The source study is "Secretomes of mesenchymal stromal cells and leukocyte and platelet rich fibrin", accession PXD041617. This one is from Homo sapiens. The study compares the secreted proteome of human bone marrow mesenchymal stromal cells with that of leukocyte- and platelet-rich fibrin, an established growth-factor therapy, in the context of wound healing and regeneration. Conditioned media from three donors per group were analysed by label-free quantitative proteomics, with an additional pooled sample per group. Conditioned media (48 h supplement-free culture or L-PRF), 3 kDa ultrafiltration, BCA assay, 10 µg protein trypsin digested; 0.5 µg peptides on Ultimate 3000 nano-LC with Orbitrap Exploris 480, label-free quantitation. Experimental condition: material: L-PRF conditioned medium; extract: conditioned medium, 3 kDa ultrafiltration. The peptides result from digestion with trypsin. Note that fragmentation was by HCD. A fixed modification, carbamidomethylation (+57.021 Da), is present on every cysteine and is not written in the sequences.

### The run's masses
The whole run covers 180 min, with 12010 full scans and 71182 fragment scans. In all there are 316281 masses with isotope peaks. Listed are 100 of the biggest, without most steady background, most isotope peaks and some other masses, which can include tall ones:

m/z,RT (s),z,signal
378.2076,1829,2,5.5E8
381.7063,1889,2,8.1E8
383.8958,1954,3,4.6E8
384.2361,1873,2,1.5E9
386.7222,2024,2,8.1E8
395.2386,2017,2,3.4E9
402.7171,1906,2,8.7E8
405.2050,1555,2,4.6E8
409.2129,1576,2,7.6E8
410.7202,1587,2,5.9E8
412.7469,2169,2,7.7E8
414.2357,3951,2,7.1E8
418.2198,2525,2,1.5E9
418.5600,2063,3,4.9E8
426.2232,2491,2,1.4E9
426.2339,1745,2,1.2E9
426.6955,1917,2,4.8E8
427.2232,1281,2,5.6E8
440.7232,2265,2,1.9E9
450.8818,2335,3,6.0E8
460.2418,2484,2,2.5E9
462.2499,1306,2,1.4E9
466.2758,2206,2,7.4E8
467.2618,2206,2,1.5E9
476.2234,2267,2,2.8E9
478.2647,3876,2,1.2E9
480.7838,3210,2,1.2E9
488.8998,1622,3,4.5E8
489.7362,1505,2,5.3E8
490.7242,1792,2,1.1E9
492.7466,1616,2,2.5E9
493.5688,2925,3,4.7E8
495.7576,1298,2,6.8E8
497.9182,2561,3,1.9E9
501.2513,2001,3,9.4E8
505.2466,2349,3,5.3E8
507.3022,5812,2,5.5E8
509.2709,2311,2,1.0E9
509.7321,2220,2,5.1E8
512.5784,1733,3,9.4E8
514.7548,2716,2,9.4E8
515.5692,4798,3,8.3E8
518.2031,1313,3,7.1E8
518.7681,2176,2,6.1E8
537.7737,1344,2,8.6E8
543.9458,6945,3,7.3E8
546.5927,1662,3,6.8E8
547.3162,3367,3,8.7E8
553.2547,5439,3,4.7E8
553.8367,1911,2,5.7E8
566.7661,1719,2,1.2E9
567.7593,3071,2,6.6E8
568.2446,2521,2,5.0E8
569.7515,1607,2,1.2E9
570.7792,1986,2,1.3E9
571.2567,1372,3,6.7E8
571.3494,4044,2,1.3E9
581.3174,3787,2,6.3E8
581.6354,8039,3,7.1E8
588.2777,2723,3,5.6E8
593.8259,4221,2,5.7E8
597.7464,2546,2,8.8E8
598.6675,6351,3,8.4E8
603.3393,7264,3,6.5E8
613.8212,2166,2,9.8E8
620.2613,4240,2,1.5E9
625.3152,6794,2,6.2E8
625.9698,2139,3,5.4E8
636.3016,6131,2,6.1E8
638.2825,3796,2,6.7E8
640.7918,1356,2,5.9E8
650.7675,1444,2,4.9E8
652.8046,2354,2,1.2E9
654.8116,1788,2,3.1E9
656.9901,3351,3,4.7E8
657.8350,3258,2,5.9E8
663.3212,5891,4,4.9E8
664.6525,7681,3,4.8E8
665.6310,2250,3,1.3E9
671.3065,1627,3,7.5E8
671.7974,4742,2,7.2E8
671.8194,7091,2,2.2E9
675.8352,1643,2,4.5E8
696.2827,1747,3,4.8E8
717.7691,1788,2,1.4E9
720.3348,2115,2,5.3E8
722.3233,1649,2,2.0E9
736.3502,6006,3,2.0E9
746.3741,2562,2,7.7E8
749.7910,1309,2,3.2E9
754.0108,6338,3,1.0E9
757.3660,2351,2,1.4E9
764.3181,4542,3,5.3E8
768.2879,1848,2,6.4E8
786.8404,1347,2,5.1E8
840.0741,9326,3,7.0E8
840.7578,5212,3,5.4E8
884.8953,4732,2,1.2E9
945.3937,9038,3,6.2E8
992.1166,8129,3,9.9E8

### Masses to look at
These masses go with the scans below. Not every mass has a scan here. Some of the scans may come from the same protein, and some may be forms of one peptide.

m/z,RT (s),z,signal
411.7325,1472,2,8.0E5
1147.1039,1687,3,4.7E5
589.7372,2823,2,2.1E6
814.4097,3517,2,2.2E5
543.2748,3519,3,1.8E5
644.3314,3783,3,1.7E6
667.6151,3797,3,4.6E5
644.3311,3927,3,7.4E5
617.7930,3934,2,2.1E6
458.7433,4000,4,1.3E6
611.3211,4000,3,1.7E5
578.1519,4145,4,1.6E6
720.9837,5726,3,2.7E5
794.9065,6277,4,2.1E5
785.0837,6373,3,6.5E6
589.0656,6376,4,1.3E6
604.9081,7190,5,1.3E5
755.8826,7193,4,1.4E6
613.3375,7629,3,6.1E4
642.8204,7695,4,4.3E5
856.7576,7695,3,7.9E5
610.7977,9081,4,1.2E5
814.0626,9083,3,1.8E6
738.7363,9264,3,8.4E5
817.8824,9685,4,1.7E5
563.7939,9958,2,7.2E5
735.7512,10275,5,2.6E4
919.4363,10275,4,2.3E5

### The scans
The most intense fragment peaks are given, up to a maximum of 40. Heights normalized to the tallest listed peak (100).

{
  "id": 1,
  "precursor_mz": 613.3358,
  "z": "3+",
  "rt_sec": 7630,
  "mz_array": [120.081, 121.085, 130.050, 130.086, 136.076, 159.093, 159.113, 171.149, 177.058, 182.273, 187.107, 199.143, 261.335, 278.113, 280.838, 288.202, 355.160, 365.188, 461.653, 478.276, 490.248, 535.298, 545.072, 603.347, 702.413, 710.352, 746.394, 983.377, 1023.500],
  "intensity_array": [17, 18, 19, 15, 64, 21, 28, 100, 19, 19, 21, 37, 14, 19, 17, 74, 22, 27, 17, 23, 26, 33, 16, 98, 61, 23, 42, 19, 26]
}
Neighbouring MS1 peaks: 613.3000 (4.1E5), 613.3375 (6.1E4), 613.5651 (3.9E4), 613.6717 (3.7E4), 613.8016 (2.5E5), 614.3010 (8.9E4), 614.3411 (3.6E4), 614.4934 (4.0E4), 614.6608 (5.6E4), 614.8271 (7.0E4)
Assigned peaks:
* 288.202 = y2
* 603.347 = y5
* 702.413 = y6
* 478.276 = b4
* 535.298 = b5
* 746.394 = b7
* 1023.500 = b9
* 278.113 = internal NY
* 136.076 = imm. Y
ID: [Carbamyl]-IHALGPNYNLVISDLR, 85%
From: SLAM family member 5 (CD84, Q9UIB8)

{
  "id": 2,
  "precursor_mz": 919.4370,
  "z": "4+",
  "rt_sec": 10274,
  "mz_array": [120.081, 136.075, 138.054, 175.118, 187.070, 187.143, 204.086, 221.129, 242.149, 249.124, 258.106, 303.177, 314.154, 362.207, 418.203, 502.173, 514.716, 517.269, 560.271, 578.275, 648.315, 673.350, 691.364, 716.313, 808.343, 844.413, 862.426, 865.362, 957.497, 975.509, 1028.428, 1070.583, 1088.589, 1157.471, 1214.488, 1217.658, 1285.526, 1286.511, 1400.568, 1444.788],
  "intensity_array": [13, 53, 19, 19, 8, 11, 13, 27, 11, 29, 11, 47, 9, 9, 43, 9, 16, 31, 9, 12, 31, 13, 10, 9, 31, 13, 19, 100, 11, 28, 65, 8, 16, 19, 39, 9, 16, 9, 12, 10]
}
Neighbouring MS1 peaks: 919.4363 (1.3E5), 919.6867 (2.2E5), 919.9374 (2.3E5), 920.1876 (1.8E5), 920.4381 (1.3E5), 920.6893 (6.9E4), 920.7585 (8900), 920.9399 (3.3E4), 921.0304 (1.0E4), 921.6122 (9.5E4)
Assigned peaks:
* 175.118 = y1
* 303.177 = y3
* 418.203 = y4
* 517.269 = y5
* 648.315 = y6
* 808.343 = y7
* 865.362 = y8
* 1028.428 = y9
* 514.716 = y9^2
* 1157.471 = y10
* 1214.488 = y11
* 1285.526 = y12
* 1400.568 = y13
* 249.124 = b2
* 362.207 = b3
* 578.275 = b5
* 691.364 = b6
* 862.426 = b9
* 975.509 = b10
* 1088.589 = b11
* 560.271 = b5-18
* 673.350 = b6-18
* 844.413 = b9-18
* 957.497 = b10-18
* 1070.583 = b11-18
* 221.129 = a2
* 187.070 = internal DA
* 242.149 = internal LQ
* 258.106 = internal QE
* 502.173 = internal QEED
* 120.081 = imm. F
* 136.075 = imm. Y
ID: TFLTDLGGGLLQVEMVTLQEEDAGEYGCMVDGAR, 90%
From: Trem-like transcript 1 protein (TREML1, Q86YW5)

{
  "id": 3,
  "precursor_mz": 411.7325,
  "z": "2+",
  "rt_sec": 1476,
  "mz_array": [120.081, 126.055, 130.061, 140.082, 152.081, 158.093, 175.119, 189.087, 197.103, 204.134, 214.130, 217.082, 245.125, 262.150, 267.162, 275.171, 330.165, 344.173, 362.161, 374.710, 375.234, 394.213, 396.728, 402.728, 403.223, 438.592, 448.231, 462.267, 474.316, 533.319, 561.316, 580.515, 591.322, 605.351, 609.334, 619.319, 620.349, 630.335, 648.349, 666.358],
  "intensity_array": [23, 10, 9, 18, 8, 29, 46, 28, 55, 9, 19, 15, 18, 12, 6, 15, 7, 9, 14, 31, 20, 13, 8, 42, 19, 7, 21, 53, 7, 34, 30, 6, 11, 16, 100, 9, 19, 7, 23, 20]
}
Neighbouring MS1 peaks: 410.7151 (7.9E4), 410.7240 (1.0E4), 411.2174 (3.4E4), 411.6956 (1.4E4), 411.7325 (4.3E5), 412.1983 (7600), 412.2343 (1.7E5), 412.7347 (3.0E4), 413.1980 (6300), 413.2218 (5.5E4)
Assigned peaks:
* 175.119 = y1
* 262.150 = y2
* 462.267 = y4
* 609.334 = y5
* 214.130 = b2
* 561.316 = b5
* 648.349 = b6
* 158.093 = y1-17
* 245.125 = y2-17
* 591.322 = y5-18
* 374.710 = y6-17^2
* 197.103 = b2-17
* 344.173 = b3-17
* 630.335 = b6-18
* 533.319 = a5
* 620.349 = a6
* 402.728 = parent-18^2
* 403.223 = parent-17^2
* 120.081 = imm. F
ID: GRFLSSR, 80%; GRFSLSR, 10%
Two adjacent residues could be the other way round.
From: Trem-like transcript 1 protein (TREML1, Q86YW5), if the peptide is right

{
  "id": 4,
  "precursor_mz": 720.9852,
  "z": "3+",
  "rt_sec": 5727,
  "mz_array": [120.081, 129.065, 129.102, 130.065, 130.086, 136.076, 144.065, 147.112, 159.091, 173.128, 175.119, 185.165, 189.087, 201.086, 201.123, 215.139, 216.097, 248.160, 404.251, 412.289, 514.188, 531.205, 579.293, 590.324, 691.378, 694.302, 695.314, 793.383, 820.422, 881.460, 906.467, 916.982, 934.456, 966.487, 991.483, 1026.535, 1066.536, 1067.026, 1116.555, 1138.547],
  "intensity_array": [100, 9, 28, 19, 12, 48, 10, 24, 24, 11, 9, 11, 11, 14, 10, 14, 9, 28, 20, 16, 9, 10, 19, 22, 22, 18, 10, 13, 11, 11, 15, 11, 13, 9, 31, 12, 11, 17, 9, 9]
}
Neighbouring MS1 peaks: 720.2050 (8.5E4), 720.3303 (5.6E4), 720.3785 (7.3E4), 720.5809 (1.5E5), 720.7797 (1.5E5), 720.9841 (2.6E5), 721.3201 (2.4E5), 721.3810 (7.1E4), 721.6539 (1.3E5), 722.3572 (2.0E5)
Assigned peaks:
* 147.112 = y1
* 248.160 = y2
* 404.251 = y4
* 590.324 = y5
* 691.378 = y6
* 820.422 = y7
* 934.456 = y8
* 991.483 = y9
* 1138.547 = y10
* 216.097 = b2
* 531.205 = b5
* 129.102 = y1-18
* 130.086 = y1-17
* 173.128 = internal VT-28
* 201.086 = internal EA
* 201.123 = internal VT
* 120.081 = imm. F
* 136.076 = imm. Y
* 159.091 = imm. W
ID: TNDEAYAEEFGNETWGVTK, 99%
From: Calreticulin (CALR, P27797)

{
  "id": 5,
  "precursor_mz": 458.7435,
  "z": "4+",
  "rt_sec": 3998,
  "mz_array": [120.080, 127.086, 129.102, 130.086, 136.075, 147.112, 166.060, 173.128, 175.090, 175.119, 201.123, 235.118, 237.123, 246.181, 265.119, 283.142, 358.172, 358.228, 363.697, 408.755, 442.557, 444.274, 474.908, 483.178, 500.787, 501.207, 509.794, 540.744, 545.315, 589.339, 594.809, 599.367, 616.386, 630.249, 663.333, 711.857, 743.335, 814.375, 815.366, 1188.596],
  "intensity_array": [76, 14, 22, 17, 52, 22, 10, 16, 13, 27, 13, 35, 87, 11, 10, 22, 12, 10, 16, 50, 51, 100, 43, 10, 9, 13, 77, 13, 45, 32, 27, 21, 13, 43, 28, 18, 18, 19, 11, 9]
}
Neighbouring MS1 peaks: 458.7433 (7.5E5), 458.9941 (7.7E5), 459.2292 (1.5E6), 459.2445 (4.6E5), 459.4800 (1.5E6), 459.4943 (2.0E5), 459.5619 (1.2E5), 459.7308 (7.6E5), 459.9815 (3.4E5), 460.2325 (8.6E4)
Assigned peaks:
* 175.119 = y1
* 616.386 = y5
* 358.228 = y6^2
* 408.755 = y7^2
* 444.274 = y8^2
* 509.794 = y9^2
* 545.315 = y10^2
* 501.207 = b4
* 630.249 = b5
* 743.335 = b6
* 814.375 = b7
* 599.367 = y5-17
* 500.787 = y9-18^2
* 173.128 = internal TV-28
* 201.123 = internal TV
* 120.080 = imm. F
ID: FSHEEIAMATVTALRR, 99%
From: Fructose-bisphosphate aldolase A (ALDOA, P04075)

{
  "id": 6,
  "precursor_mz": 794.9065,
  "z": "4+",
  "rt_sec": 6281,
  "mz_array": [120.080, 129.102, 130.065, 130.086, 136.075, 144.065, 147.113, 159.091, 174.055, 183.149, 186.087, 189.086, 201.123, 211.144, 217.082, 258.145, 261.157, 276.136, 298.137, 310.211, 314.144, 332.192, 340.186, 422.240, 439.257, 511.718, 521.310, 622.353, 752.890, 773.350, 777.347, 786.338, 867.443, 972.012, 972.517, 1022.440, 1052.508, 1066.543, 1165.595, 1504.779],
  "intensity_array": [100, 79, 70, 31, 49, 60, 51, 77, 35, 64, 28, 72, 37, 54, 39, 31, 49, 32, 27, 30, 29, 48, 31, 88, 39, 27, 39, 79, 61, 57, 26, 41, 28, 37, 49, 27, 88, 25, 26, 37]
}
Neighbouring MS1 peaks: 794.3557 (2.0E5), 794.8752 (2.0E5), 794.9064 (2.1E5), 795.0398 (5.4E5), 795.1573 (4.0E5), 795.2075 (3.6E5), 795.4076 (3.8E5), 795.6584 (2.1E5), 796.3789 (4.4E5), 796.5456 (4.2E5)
Assigned peaks:
* 1052.508 = y9
* 1165.595 = y10
* 1504.779 = y13
* 752.890 = y13^2
* 972.012 = y17^2
* 1022.440 = b9
* 136.075 = imm. Y
* 972.517 = y17^2+i
ID: YASICQQNGIVPIVEPEILPDGDHDLKR, 60%
From: Fructose-bisphosphate aldolase A (ALDOA, P04075) (or a close relative), if the peptide is right

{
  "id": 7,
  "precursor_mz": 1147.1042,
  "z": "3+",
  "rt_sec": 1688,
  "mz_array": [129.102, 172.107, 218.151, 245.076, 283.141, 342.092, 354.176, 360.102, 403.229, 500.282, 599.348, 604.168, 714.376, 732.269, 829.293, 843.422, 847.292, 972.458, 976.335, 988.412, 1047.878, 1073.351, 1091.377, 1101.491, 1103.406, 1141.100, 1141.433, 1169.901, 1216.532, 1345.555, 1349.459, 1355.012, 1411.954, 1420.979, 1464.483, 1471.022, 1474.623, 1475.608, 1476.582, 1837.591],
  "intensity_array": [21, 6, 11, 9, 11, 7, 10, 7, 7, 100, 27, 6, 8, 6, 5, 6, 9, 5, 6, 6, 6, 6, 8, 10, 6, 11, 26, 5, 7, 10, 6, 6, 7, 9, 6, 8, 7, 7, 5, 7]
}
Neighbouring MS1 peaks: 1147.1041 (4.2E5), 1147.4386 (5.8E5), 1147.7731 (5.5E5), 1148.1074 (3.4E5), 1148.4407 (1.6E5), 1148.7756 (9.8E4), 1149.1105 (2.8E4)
Assigned peaks:
* 218.151 = y2
* 403.229 = y4
* 500.282 = y5
* 599.348 = y6
* 714.376 = y7
* 843.422 = y8
* 972.458 = y9
* 1101.491 = y10
* 1216.532 = y11
* 1345.555 = y12
* 1474.623 = y13
* 988.412 = y17^2
* 245.076 = b2
* 360.102 = b3
* 604.168 = b5
* 732.269 = b6
* 847.292 = b7
* 976.335 = b8
* 1091.377 = b9
* 1349.459 = b11
* 1464.483 = b12
* 1837.591 = b15
* 1047.878 = b17^2
* 1169.901 = b19^2
* 1420.979 = b23^2
* 129.102 = y1-18
* 342.092 = b3-18
* 829.293 = b7-18
* 1073.351 = b9-18
* 1411.954 = b23-18^2
* 1141.100 = parent-18^3
* 1141.433 = parent-17^3
* 283.141 = internal PGQ
* 354.176 = internal PGQA
ID: EDDEDKDEDEEDEEDKEEDEEEDVPGQAK, 99%
From: Calreticulin (CALR, P27797)

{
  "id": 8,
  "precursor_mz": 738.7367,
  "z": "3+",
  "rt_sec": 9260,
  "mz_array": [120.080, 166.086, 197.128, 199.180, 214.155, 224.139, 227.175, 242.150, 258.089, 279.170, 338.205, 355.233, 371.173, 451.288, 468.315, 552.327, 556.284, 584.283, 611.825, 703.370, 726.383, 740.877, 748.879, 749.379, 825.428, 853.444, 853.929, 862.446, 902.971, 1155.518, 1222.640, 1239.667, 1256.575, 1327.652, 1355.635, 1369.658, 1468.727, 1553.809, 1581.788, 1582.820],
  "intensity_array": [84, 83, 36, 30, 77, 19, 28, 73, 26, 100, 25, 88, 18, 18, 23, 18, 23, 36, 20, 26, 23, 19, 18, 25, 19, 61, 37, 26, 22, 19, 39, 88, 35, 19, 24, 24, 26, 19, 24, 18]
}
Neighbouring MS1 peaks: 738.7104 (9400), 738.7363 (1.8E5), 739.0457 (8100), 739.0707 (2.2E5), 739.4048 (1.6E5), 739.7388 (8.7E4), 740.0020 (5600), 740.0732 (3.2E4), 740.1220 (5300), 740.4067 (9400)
Assigned peaks:
* 166.086 = y1
* 279.170 = y2
* 242.150 = b2
* 355.233 = b3
* 468.315 = b4
* 1239.667 = b11
* 748.879 = b13^2
* 862.446 = b16^2
* 224.139 = b2-18
* 338.205 = b3-17
* 451.288 = b4-17
* 1222.640 = b11-17
* 611.825 = b11-17^2
* 853.929 = b16-17^2
* 902.971 = b17-18^2
* 214.155 = a2
* 199.180 = internal LL-28
* 227.175 = internal LL
* 258.089 = internal PC
* 371.173 = internal PCI
* 584.283 = internal PCIGGV
* 120.080 = imm. F
* 749.379 = b13^2+i
ID: QLLLTADDRVNPCIGGVILF, 90%
From: Fructose-bisphosphate aldolase A (ALDOA, P04075)

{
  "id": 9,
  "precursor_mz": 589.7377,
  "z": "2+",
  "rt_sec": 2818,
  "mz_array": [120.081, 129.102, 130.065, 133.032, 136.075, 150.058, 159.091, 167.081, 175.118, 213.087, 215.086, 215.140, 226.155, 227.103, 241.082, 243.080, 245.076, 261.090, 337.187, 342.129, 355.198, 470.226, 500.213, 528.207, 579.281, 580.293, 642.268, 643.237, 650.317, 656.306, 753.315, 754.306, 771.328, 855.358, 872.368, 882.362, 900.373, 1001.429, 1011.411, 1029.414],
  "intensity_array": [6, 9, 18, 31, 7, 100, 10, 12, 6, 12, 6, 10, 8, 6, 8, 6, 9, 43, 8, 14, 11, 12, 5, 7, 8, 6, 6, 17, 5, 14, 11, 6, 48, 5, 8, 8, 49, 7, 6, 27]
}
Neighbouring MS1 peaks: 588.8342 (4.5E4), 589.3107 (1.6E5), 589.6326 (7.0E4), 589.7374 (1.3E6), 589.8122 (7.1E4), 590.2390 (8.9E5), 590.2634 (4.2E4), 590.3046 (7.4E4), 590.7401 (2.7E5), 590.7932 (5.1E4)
Assigned peaks:
* 150.058 = y1
* 226.155 = b2
* 355.198 = b3
* 470.226 = b4
* 656.306 = b5
* 771.328 = b6
* 900.373 = b7
* 1029.414 = b8
* 261.090 = y2-18
* 337.187 = b3-18
* 227.103 = b4-17^2
* 753.315 = b6-18
* 754.306 = b6-17
* 882.362 = b7-18
* 1011.411 = b8-18
* 245.076 = internal ED
* 342.129 = internal PED
* 528.207 = internal PEDW
* 643.237 = internal PEDWD
* 159.091 = imm. W
ID: KPEDWDEEM, 99%
From: Calreticulin (CALR, P27797)

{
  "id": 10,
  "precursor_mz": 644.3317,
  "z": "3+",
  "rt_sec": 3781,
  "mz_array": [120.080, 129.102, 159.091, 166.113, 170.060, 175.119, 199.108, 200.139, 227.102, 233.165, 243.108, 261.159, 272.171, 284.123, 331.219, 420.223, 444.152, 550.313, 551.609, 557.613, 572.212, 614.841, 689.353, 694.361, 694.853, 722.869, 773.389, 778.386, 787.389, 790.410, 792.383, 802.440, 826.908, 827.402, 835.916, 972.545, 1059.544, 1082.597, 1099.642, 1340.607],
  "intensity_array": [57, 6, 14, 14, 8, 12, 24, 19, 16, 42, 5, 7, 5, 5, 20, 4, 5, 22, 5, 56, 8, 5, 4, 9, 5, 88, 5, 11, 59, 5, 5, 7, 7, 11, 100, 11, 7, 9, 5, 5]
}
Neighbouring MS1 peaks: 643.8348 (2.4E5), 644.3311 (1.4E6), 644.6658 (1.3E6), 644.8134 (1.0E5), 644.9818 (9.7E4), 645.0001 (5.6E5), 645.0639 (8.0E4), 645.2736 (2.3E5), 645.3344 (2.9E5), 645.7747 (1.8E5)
Assigned peaks:
* 175.119 = y1
* 331.219 = y2
* 166.113 = y2^2
* 790.410 = y7
* 550.313 = y10^2
* 694.361 = y12^2
* 722.869 = y13^2
* 787.389 = y14^2
* 835.916 = y15^2
* 557.613 = y15^3
* 261.159 = b2
* 773.389 = y7-17
* 1082.597 = y10-17
* 778.386 = y14-18^2
* 826.908 = y15-18^2
* 827.402 = y15-17^2
* 233.165 = a2
* 199.108 = internal PE-28
* 227.102 = internal PE
* 284.123 = internal PEG
* 444.152 = internal PEGC
* 572.212 = internal PEGCQ
* 120.080 = imm. F
ID: FLPEGCQPLVSSAVDRR, 99%
From: Trem-like transcript 1 protein (TREML1, Q86YW5)

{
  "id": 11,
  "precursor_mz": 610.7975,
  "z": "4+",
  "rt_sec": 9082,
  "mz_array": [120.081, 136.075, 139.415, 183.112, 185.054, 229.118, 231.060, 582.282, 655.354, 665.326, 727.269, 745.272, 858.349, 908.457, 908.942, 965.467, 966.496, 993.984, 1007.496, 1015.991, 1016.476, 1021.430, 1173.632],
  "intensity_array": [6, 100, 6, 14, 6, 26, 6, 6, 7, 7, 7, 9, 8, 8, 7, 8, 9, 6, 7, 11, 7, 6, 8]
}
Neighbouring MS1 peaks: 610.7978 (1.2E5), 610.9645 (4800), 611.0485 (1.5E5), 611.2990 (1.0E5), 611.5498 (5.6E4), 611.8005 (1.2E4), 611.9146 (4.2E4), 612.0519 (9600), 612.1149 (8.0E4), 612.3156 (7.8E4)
Assigned peaks:
* 231.060 = b2
* 745.272 = b6
* 858.349 = b7
* 1021.430 = b8
* 908.457 = b15^2
* 965.467 = b16^2
* 1015.991 = b17^2
* 229.118 = y2-18
* 727.269 = b6-18
* 1007.496 = b17-17^2
* 120.081 = imm. F
* 136.075 = imm. Y
ID: DDEFTHLYTLIVRPDNTYEV, 85%
From: Calreticulin (CALR, P27797)

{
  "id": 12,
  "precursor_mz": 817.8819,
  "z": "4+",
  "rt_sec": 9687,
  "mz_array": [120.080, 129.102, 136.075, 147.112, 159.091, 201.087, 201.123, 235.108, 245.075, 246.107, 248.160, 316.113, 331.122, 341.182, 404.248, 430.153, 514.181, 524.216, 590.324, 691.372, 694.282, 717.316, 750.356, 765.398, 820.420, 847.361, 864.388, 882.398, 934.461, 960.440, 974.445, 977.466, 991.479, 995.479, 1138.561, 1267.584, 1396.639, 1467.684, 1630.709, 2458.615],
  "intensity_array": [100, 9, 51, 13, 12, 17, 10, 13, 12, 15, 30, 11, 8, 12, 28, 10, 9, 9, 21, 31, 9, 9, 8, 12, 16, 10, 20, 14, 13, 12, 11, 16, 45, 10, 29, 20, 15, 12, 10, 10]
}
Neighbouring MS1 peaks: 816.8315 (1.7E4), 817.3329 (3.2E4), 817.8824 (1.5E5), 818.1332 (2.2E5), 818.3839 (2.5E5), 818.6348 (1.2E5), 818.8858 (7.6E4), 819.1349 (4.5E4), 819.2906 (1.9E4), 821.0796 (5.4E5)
Against scan 4, this peptide measures about 1107.56 Da heavier. The peaks in common include scan 4's y2, y4, y5, y6, y7, y8, y9 and y10.
Assigned peaks:
* 147.112 = y1
* 248.160 = y2
* 404.248 = y4
* 590.324 = y5
* 691.372 = y6
* 820.420 = y7
* 934.461 = y8
* 991.479 = y9
* 1138.561 = y10
* 1267.584 = y11
* 1396.639 = y12
* 1467.684 = y13
* 1630.709 = y14
* 246.107 = b3
* 882.398 = b8
* 995.479 = b9
* 129.102 = y1-18
* 974.445 = y9-17
* 341.182 = b4-18
* 717.316 = b7-18
* 864.388 = b8-18
* 977.466 = b9-18
* 201.087 = internal EA
* 201.123 = internal VT
* 235.108 = internal AY
* 245.075 = internal DE
* 316.113 = internal DEA
* 331.122 = internal TND
* 430.153 = internal NDEA
* 120.080 = imm. F
* 136.075 = imm. Y
* 159.091 = imm. W
ID: SGTIFDNFLITNDEAYAEEFGNETWGVTK, 99%
From: Calreticulin (CALR, P27797)

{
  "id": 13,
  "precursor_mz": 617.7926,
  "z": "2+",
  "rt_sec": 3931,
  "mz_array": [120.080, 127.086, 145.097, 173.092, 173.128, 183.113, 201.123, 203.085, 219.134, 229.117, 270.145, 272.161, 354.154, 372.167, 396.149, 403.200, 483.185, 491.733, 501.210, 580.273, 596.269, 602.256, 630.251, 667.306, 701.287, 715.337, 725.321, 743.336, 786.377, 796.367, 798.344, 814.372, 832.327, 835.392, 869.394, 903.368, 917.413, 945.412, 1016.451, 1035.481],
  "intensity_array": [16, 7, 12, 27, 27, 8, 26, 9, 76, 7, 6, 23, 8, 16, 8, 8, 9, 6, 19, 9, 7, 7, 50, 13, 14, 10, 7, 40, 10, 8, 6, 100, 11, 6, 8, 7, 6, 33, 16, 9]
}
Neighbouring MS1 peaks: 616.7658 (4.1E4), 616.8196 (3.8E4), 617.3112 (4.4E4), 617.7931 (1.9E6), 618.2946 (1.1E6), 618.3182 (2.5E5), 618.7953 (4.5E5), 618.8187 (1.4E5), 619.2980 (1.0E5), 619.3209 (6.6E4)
Against scan 5, this peptide measures about 597.37 Da lighter. Shared peaks include scan 5's b4, b5, b6 and b7.
Assigned peaks:
* 219.134 = y2
* 372.167 = b3
* 501.210 = b4
* 630.251 = b5
* 743.336 = b6
* 814.372 = b7
* 945.412 = b8
* 1016.451 = b9
* 201.123 = y2-18
* 272.161 = y3-18
* 403.200 = y4-18
* 491.733 = y9-18^2
* 354.154 = b3-18
* 725.321 = b6-18
* 796.367 = b7-18
* 602.256 = a5
* 715.337 = a6
* 786.377 = a7
* 917.413 = a8
* 145.097 = internal AT-28
* 173.092 = internal AT
* 203.085 = internal AM
* 396.149 = internal HEE
* 483.185 = internal SHEE
* 120.080 = imm. F
ID: FSHEEIAMATV, 99%
From: Fructose-bisphosphate aldolase A (ALDOA, P04075)

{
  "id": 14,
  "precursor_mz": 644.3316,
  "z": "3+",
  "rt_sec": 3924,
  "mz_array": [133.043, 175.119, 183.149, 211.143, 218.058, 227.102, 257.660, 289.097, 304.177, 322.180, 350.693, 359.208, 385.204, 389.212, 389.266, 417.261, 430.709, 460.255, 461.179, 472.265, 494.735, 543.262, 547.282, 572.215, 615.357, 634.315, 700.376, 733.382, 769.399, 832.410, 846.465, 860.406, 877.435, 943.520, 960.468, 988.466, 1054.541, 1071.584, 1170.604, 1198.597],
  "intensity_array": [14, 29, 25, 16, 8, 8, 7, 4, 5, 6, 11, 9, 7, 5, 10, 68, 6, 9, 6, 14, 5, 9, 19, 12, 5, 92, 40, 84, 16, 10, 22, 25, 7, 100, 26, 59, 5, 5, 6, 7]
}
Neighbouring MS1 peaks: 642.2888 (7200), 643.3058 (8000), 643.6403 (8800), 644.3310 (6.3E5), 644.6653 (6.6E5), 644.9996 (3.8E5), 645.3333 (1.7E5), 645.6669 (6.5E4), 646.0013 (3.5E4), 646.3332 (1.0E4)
Assigned peaks:
* 175.119 = y1
* 389.212 = y3
* 460.255 = y4
* 547.282 = y5
* 634.315 = y6
* 733.382 = y7
* 846.465 = y8
* 943.520 = y9
* 472.265 = y9^2
* 1071.584 = y10
* 304.177 = b2
* 417.261 = b3
* 257.660 = b4^2
* 322.180 = b5^2
* 700.376 = b6
* 350.693 = b6^2
* 860.406 = b7
* 430.709 = b7^2
* 988.466 = b8
* 494.735 = b8^2
* 543.262 = b9^2
* 1198.597 = b10
* 1054.541 = y10-17
* 389.266 = a3
* 832.410 = a7
* 960.468 = a8
* 1170.604 = a10
* 183.149 = internal LP-28
* 211.143 = internal LP
* 218.058 = internal GC
* 227.102 = internal PE
* 289.097 = internal CQ
* 572.215 = internal PEGCQ
* 133.043 = imm. C(cam)
ID: RFLPEGCQPLVSSAVDR, 99%
From: Trem-like transcript 1 protein (TREML1, Q86YW5)

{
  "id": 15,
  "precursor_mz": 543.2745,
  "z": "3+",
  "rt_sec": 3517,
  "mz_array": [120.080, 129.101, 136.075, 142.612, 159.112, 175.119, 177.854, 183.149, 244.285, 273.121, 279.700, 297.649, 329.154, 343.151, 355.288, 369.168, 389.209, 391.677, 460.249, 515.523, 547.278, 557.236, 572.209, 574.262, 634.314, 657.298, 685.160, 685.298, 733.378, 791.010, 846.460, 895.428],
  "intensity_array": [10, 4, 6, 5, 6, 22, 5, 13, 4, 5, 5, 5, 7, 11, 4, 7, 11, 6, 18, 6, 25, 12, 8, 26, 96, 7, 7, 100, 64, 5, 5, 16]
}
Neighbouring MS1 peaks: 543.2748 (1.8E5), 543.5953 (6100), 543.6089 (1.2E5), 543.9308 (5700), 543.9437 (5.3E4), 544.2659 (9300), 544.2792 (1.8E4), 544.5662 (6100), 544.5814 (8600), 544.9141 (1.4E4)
Relative to scan 14, this peptide measures about 303.17 Da lighter. The peaks in common include that scan's y1, y3, y4, y5, y6, y7 and y8. Moved by the same mass: scan 14's b7 to 557.236 (b5 here), b8 to 685.298 (b6 here), b10 to 895.428 (b8 here).
Assigned peaks:
* 175.119 = y1
* 389.209 = y3
* 460.249 = y4
* 547.278 = y5
* 634.314 = y6
* 733.378 = y7
* 846.460 = y8
* 557.236 = b5
* 685.298 = b6
* 895.428 = b8
* 273.121 = y2-17
* 183.149 = a2
* 657.298 = a6
* 572.209 = internal PEGCQ
ID: LPEGCQPLVSSAVDR, 98%
From: Trem-like transcript 1 protein (TREML1, Q86YW5)

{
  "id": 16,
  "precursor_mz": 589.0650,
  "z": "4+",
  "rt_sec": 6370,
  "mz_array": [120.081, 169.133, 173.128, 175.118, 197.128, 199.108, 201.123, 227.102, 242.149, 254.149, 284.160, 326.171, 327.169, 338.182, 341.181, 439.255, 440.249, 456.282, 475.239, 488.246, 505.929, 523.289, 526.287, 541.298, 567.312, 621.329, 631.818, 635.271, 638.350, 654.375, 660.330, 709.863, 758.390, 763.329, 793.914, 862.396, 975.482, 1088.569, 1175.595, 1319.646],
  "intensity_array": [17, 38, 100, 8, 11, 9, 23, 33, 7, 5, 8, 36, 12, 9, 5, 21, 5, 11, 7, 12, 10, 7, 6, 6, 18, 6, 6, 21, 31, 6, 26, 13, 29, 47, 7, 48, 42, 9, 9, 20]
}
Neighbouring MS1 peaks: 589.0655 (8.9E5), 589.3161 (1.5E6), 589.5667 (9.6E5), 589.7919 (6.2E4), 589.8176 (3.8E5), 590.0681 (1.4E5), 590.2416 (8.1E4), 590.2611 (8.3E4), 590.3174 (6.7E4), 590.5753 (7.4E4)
Assigned peaks:
* 175.118 = y1
* 338.182 = y2
* 475.239 = y3
* 635.271 = y4
* 763.329 = y5
* 862.396 = y6
* 975.482 = y7
* 488.246 = y7^2
* 1088.569 = y8
* 1175.595 = y9
* 631.818 = y10^2
* 1319.646 = y11
* 660.330 = y11^2
* 709.863 = y12^2
* 758.390 = y13^2
* 505.929 = y13^3
* 793.914 = y14^2
* 201.123 = b2
* 526.287 = b5
* 173.128 = a2
* 169.133 = internal PV-28
* 197.128 = internal PV
* 199.108 = internal PE-28
* 227.102 = internal PE
* 242.149 = internal LQ
* 254.149 = internal PVG
* 326.171 = internal PEV
* 341.181 = internal PVGS
* 439.255 = internal LPEV
* 541.298 = internal PVGSSI
* 567.312 = internal PEVLQ
* 638.350 = internal PEVLQA
ID: SLPEVLQAPVGSSILVQCHYR, 99%
From: Trem-like transcript 1 protein (TREML1, Q86YW5)

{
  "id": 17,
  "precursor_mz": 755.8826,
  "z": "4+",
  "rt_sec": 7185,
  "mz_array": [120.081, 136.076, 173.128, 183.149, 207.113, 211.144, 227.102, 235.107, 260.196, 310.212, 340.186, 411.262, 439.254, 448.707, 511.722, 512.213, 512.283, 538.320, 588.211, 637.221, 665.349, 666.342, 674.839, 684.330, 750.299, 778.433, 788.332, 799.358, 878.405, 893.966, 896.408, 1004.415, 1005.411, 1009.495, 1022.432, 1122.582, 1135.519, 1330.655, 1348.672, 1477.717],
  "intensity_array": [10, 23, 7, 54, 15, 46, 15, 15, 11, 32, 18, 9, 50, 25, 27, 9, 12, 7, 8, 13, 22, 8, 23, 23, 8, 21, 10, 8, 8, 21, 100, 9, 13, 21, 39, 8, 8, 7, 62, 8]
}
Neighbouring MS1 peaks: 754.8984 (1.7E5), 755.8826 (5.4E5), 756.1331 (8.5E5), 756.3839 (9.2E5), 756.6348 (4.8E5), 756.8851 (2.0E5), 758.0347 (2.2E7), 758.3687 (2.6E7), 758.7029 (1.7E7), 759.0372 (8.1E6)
Assigned peaks:
* 260.196 = y2
* 512.283 = y4
* 684.330 = y6
* 799.358 = y7
* 896.408 = y8
* 448.707 = y8^2
* 1009.495 = y9
* 1122.582 = y10
* 1348.672 = y12
* 674.839 = y12^2
* 1477.717 = y13
* 893.966 = y16^2
* 235.107 = b2
* 1022.432 = b9
* 1135.519 = b10
* 878.405 = y8-18
* 1330.655 = y12-18
* 1004.415 = b9-18
* 1005.411 = b9-17
* 207.113 = a2
* 183.149 = internal PI-28
* 211.144 = internal PI
* 227.102 = internal EP
* 310.212 = internal IVP
* 340.186 = internal PEI
* 439.254 = internal PIVE
* 637.221 = internal PDGDHD
* 665.349 = internal PIVEPE
* 136.076 = imm. Y
ID: YASICQQNGIVPIVEPEILPDGDHDLK, 99%
From: Fructose-bisphosphate aldolase A (ALDOA, P04075) (or a close relative)

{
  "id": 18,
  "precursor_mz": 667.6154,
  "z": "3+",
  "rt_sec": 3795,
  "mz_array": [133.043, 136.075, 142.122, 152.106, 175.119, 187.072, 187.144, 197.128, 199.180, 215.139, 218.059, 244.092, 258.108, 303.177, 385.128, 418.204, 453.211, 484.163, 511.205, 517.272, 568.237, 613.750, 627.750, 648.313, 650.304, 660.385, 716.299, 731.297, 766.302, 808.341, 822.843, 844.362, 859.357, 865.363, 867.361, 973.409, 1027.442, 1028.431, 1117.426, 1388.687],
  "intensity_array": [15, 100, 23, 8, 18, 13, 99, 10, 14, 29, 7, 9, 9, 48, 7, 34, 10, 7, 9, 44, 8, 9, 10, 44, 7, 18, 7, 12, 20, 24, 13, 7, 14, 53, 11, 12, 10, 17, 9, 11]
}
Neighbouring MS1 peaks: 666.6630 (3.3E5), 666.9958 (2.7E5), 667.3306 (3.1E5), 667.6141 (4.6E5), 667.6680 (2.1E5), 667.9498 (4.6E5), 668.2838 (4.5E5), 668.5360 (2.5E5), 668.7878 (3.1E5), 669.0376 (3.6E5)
Relative to scan 2, the neutral mass is about 1673.89 Da lighter. Shared peaks include that scan's y1, y3, y4, y5, y6, y7, y8 and y9.
Assigned peaks:
* 175.119 = y1
* 303.177 = y3
* 418.204 = y4
* 517.272 = y5
* 648.313 = y6
* 808.341 = y7
* 865.363 = y8
* 1028.431 = y9
* 215.139 = b2
* 844.362 = b8
* 973.409 = b9
* 197.128 = b2-18
* 187.144 = a2
* 187.072 = internal DA
* 218.059 = internal GC
* 244.092 = internal DAG
* 258.108 = internal QE
* 133.043 = imm. C(cam)
* 136.075 = imm. Y
ID: TLQEEDAGEYGCMVDGAR, 99%
From: Trem-like transcript 1 protein (TREML1, Q86YW5)

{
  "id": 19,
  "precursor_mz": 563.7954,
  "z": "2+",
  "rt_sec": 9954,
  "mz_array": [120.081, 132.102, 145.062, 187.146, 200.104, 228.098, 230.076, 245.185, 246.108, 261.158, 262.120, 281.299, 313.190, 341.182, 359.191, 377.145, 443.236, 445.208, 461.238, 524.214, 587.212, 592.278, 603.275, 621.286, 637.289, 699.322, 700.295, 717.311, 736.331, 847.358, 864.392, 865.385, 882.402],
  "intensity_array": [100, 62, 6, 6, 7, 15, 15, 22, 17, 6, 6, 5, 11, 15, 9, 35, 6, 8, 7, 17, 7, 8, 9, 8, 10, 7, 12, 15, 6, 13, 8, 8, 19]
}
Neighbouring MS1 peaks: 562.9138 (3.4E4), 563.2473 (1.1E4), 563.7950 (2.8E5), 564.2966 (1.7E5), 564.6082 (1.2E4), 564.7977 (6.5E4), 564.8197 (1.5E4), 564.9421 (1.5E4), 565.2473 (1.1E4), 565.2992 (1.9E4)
Assigned peaks:
* 132.102 = y1
* 245.185 = y2
* 145.062 = b2
* 246.108 = b3
* 359.191 = b4
* 621.286 = b6
* 882.402 = b8
* 228.098 = b3-18
* 341.182 = b4-18
* 603.275 = b6-18
* 717.311 = b7-18
* 864.392 = b8-18
* 230.076 = internal DN
* 261.158 = internal IF
* 262.120 = internal NF
* 377.145 = internal FDN
* 524.214 = internal FDNF
* 120.081 = imm. F
ID: SGTIFDNFLI, 99%
From: Calreticulin (CALR, P27797) (or a close relative)

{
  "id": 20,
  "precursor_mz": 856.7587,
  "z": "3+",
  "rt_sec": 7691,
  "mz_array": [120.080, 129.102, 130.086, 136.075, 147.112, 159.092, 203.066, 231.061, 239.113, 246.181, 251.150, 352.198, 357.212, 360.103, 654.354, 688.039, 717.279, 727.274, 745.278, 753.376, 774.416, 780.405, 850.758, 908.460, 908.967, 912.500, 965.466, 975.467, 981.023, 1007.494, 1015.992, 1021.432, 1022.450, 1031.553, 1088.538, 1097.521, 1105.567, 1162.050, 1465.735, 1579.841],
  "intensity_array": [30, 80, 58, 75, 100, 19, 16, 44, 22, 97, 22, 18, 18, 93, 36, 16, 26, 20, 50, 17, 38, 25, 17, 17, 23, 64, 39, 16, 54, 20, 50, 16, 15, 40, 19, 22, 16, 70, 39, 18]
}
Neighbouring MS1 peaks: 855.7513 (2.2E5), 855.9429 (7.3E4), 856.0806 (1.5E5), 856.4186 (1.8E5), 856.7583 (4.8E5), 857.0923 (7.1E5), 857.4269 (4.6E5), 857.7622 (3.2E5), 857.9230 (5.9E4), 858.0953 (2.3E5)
Against scan 11, this peptide measures about 128.09 Da heavier. Recurring here: that scan's b2, b6, b8, b15^2 and b17^2.
Assigned peaks:
* 147.112 = y1
* 246.181 = y2
* 753.376 = y6
* 965.466 = y8
* 774.416 = y13^2
* 912.500 = y15^2
* 981.023 = y16^2
* 1031.553 = y17^2
* 231.061 = b2
* 360.103 = b3
* 745.278 = b6
* 1021.432 = b8
* 908.460 = b15^2
* 1015.992 = b17^2
* 1097.521 = b18^2
* 1162.050 = b19^2
* 129.102 = y1-18
* 130.086 = y1-17
* 357.212 = y3-18
* 727.274 = b6-18
* 1007.494 = b17-17^2
* 203.066 = a2
* 717.279 = a6
* 850.758 = parent-18^3
* 239.113 = internal TH
* 251.150 = internal HL
* 352.198 = internal THL
* 120.080 = imm. F
* 136.075 = imm. Y
* 908.967 = b15^2+i
ID: DDEFTHLYTLIVRPDNTYEVK, 99%
From: Calreticulin (CALR, P27797)

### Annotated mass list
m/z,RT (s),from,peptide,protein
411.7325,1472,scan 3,GRFLSSR (uncertain),"TREML1, if the peptide is right"
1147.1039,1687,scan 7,EDDEDKDEDEEDEEDKEEDEEEDVPGQAK,CALR
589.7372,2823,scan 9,KPEDWDEEM,CALR
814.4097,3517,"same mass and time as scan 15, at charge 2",LPEGCQPLVSSAVDR,TREML1
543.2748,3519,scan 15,LPEGCQPLVSSAVDR,TREML1
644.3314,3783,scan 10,FLPEGCQPLVSSAVDRR,TREML1
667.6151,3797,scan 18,TLQEEDAGEYGCMVDGAR,TREML1
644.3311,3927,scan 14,RFLPEGCQPLVSSAVDR,TREML1
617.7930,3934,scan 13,FSHEEIAMATV,ALDOA
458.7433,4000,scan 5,FSHEEIAMATVTALRR,ALDOA
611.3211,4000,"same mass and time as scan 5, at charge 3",FSHEEIAMATVTALRR,ALDOA
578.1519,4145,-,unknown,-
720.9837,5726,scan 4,TNDEAYAEEFGNETWGVTK,CALR
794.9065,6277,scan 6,YASICQQNGIVPIVEPEILPDGDHDLKR (uncertain),"ALDOA (or a close relative), if the peptide is right"
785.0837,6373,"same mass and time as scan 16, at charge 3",SLPEVLQAPVGSSILVQCHYR,TREML1
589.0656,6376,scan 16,SLPEVLQAPVGSSILVQCHYR,TREML1
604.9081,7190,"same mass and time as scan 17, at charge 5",YASICQQNGIVPIVEPEILPDGDHDLK,ALDOA (or a close relative)
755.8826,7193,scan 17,YASICQQNGIVPIVEPEILPDGDHDLK,ALDOA (or a close relative)
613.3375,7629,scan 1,[Carbamyl]-IHALGPNYNLVISDLR,CD84
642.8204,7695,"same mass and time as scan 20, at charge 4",DDEFTHLYTLIVRPDNTYEVK,CALR
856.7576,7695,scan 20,DDEFTHLYTLIVRPDNTYEVK,CALR
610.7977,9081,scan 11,DDEFTHLYTLIVRPDNTYEV,CALR
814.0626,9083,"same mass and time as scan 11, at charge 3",DDEFTHLYTLIVRPDNTYEV,CALR
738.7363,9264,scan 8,QLLLTADDRVNPCIGGVILF,ALDOA
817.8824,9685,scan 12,SGTIFDNFLITNDEAYAEEFGNETWGVTK,CALR
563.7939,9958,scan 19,SGTIFDNFLI,CALR (or a close relative)
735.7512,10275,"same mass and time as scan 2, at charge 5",TFLTDLGGGLLQVEMVTLQEEDAGEYGCMVDGAR,TREML1
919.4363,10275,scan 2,TFLTDLGGGLLQVEMVTLQEEDAGEYGCMVDGAR,TREML1

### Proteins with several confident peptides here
- Scans 2, 10, 14, 15, 16 and 18: 6 peptides of Trem-like transcript 1 protein (TREML1, Q86YW5). These scans cover residues 21-41, 53-70 and 77-110 of its 311 residues. Scan 3 may belong here too.
- Scans 4, 7, 9, 11, 12, 19 and 20: 7 peptides of Calreticulin (CALR, P27797). These scans cover residues 165-185, 249-257, 323-351 and 386-414 of its 417 residues. 1 of the peptides could also come from a close relative.
- Scans 5, 8, 13 and 17: 4 peptides of Fructose-bisphosphate aldolase A (ALDOA, P04075). These scans cover residues 61-80, 174-200 and 244-259 of its 364 residues. 1 of the peptides could also come from a close relative. Scan 6 may belong here too.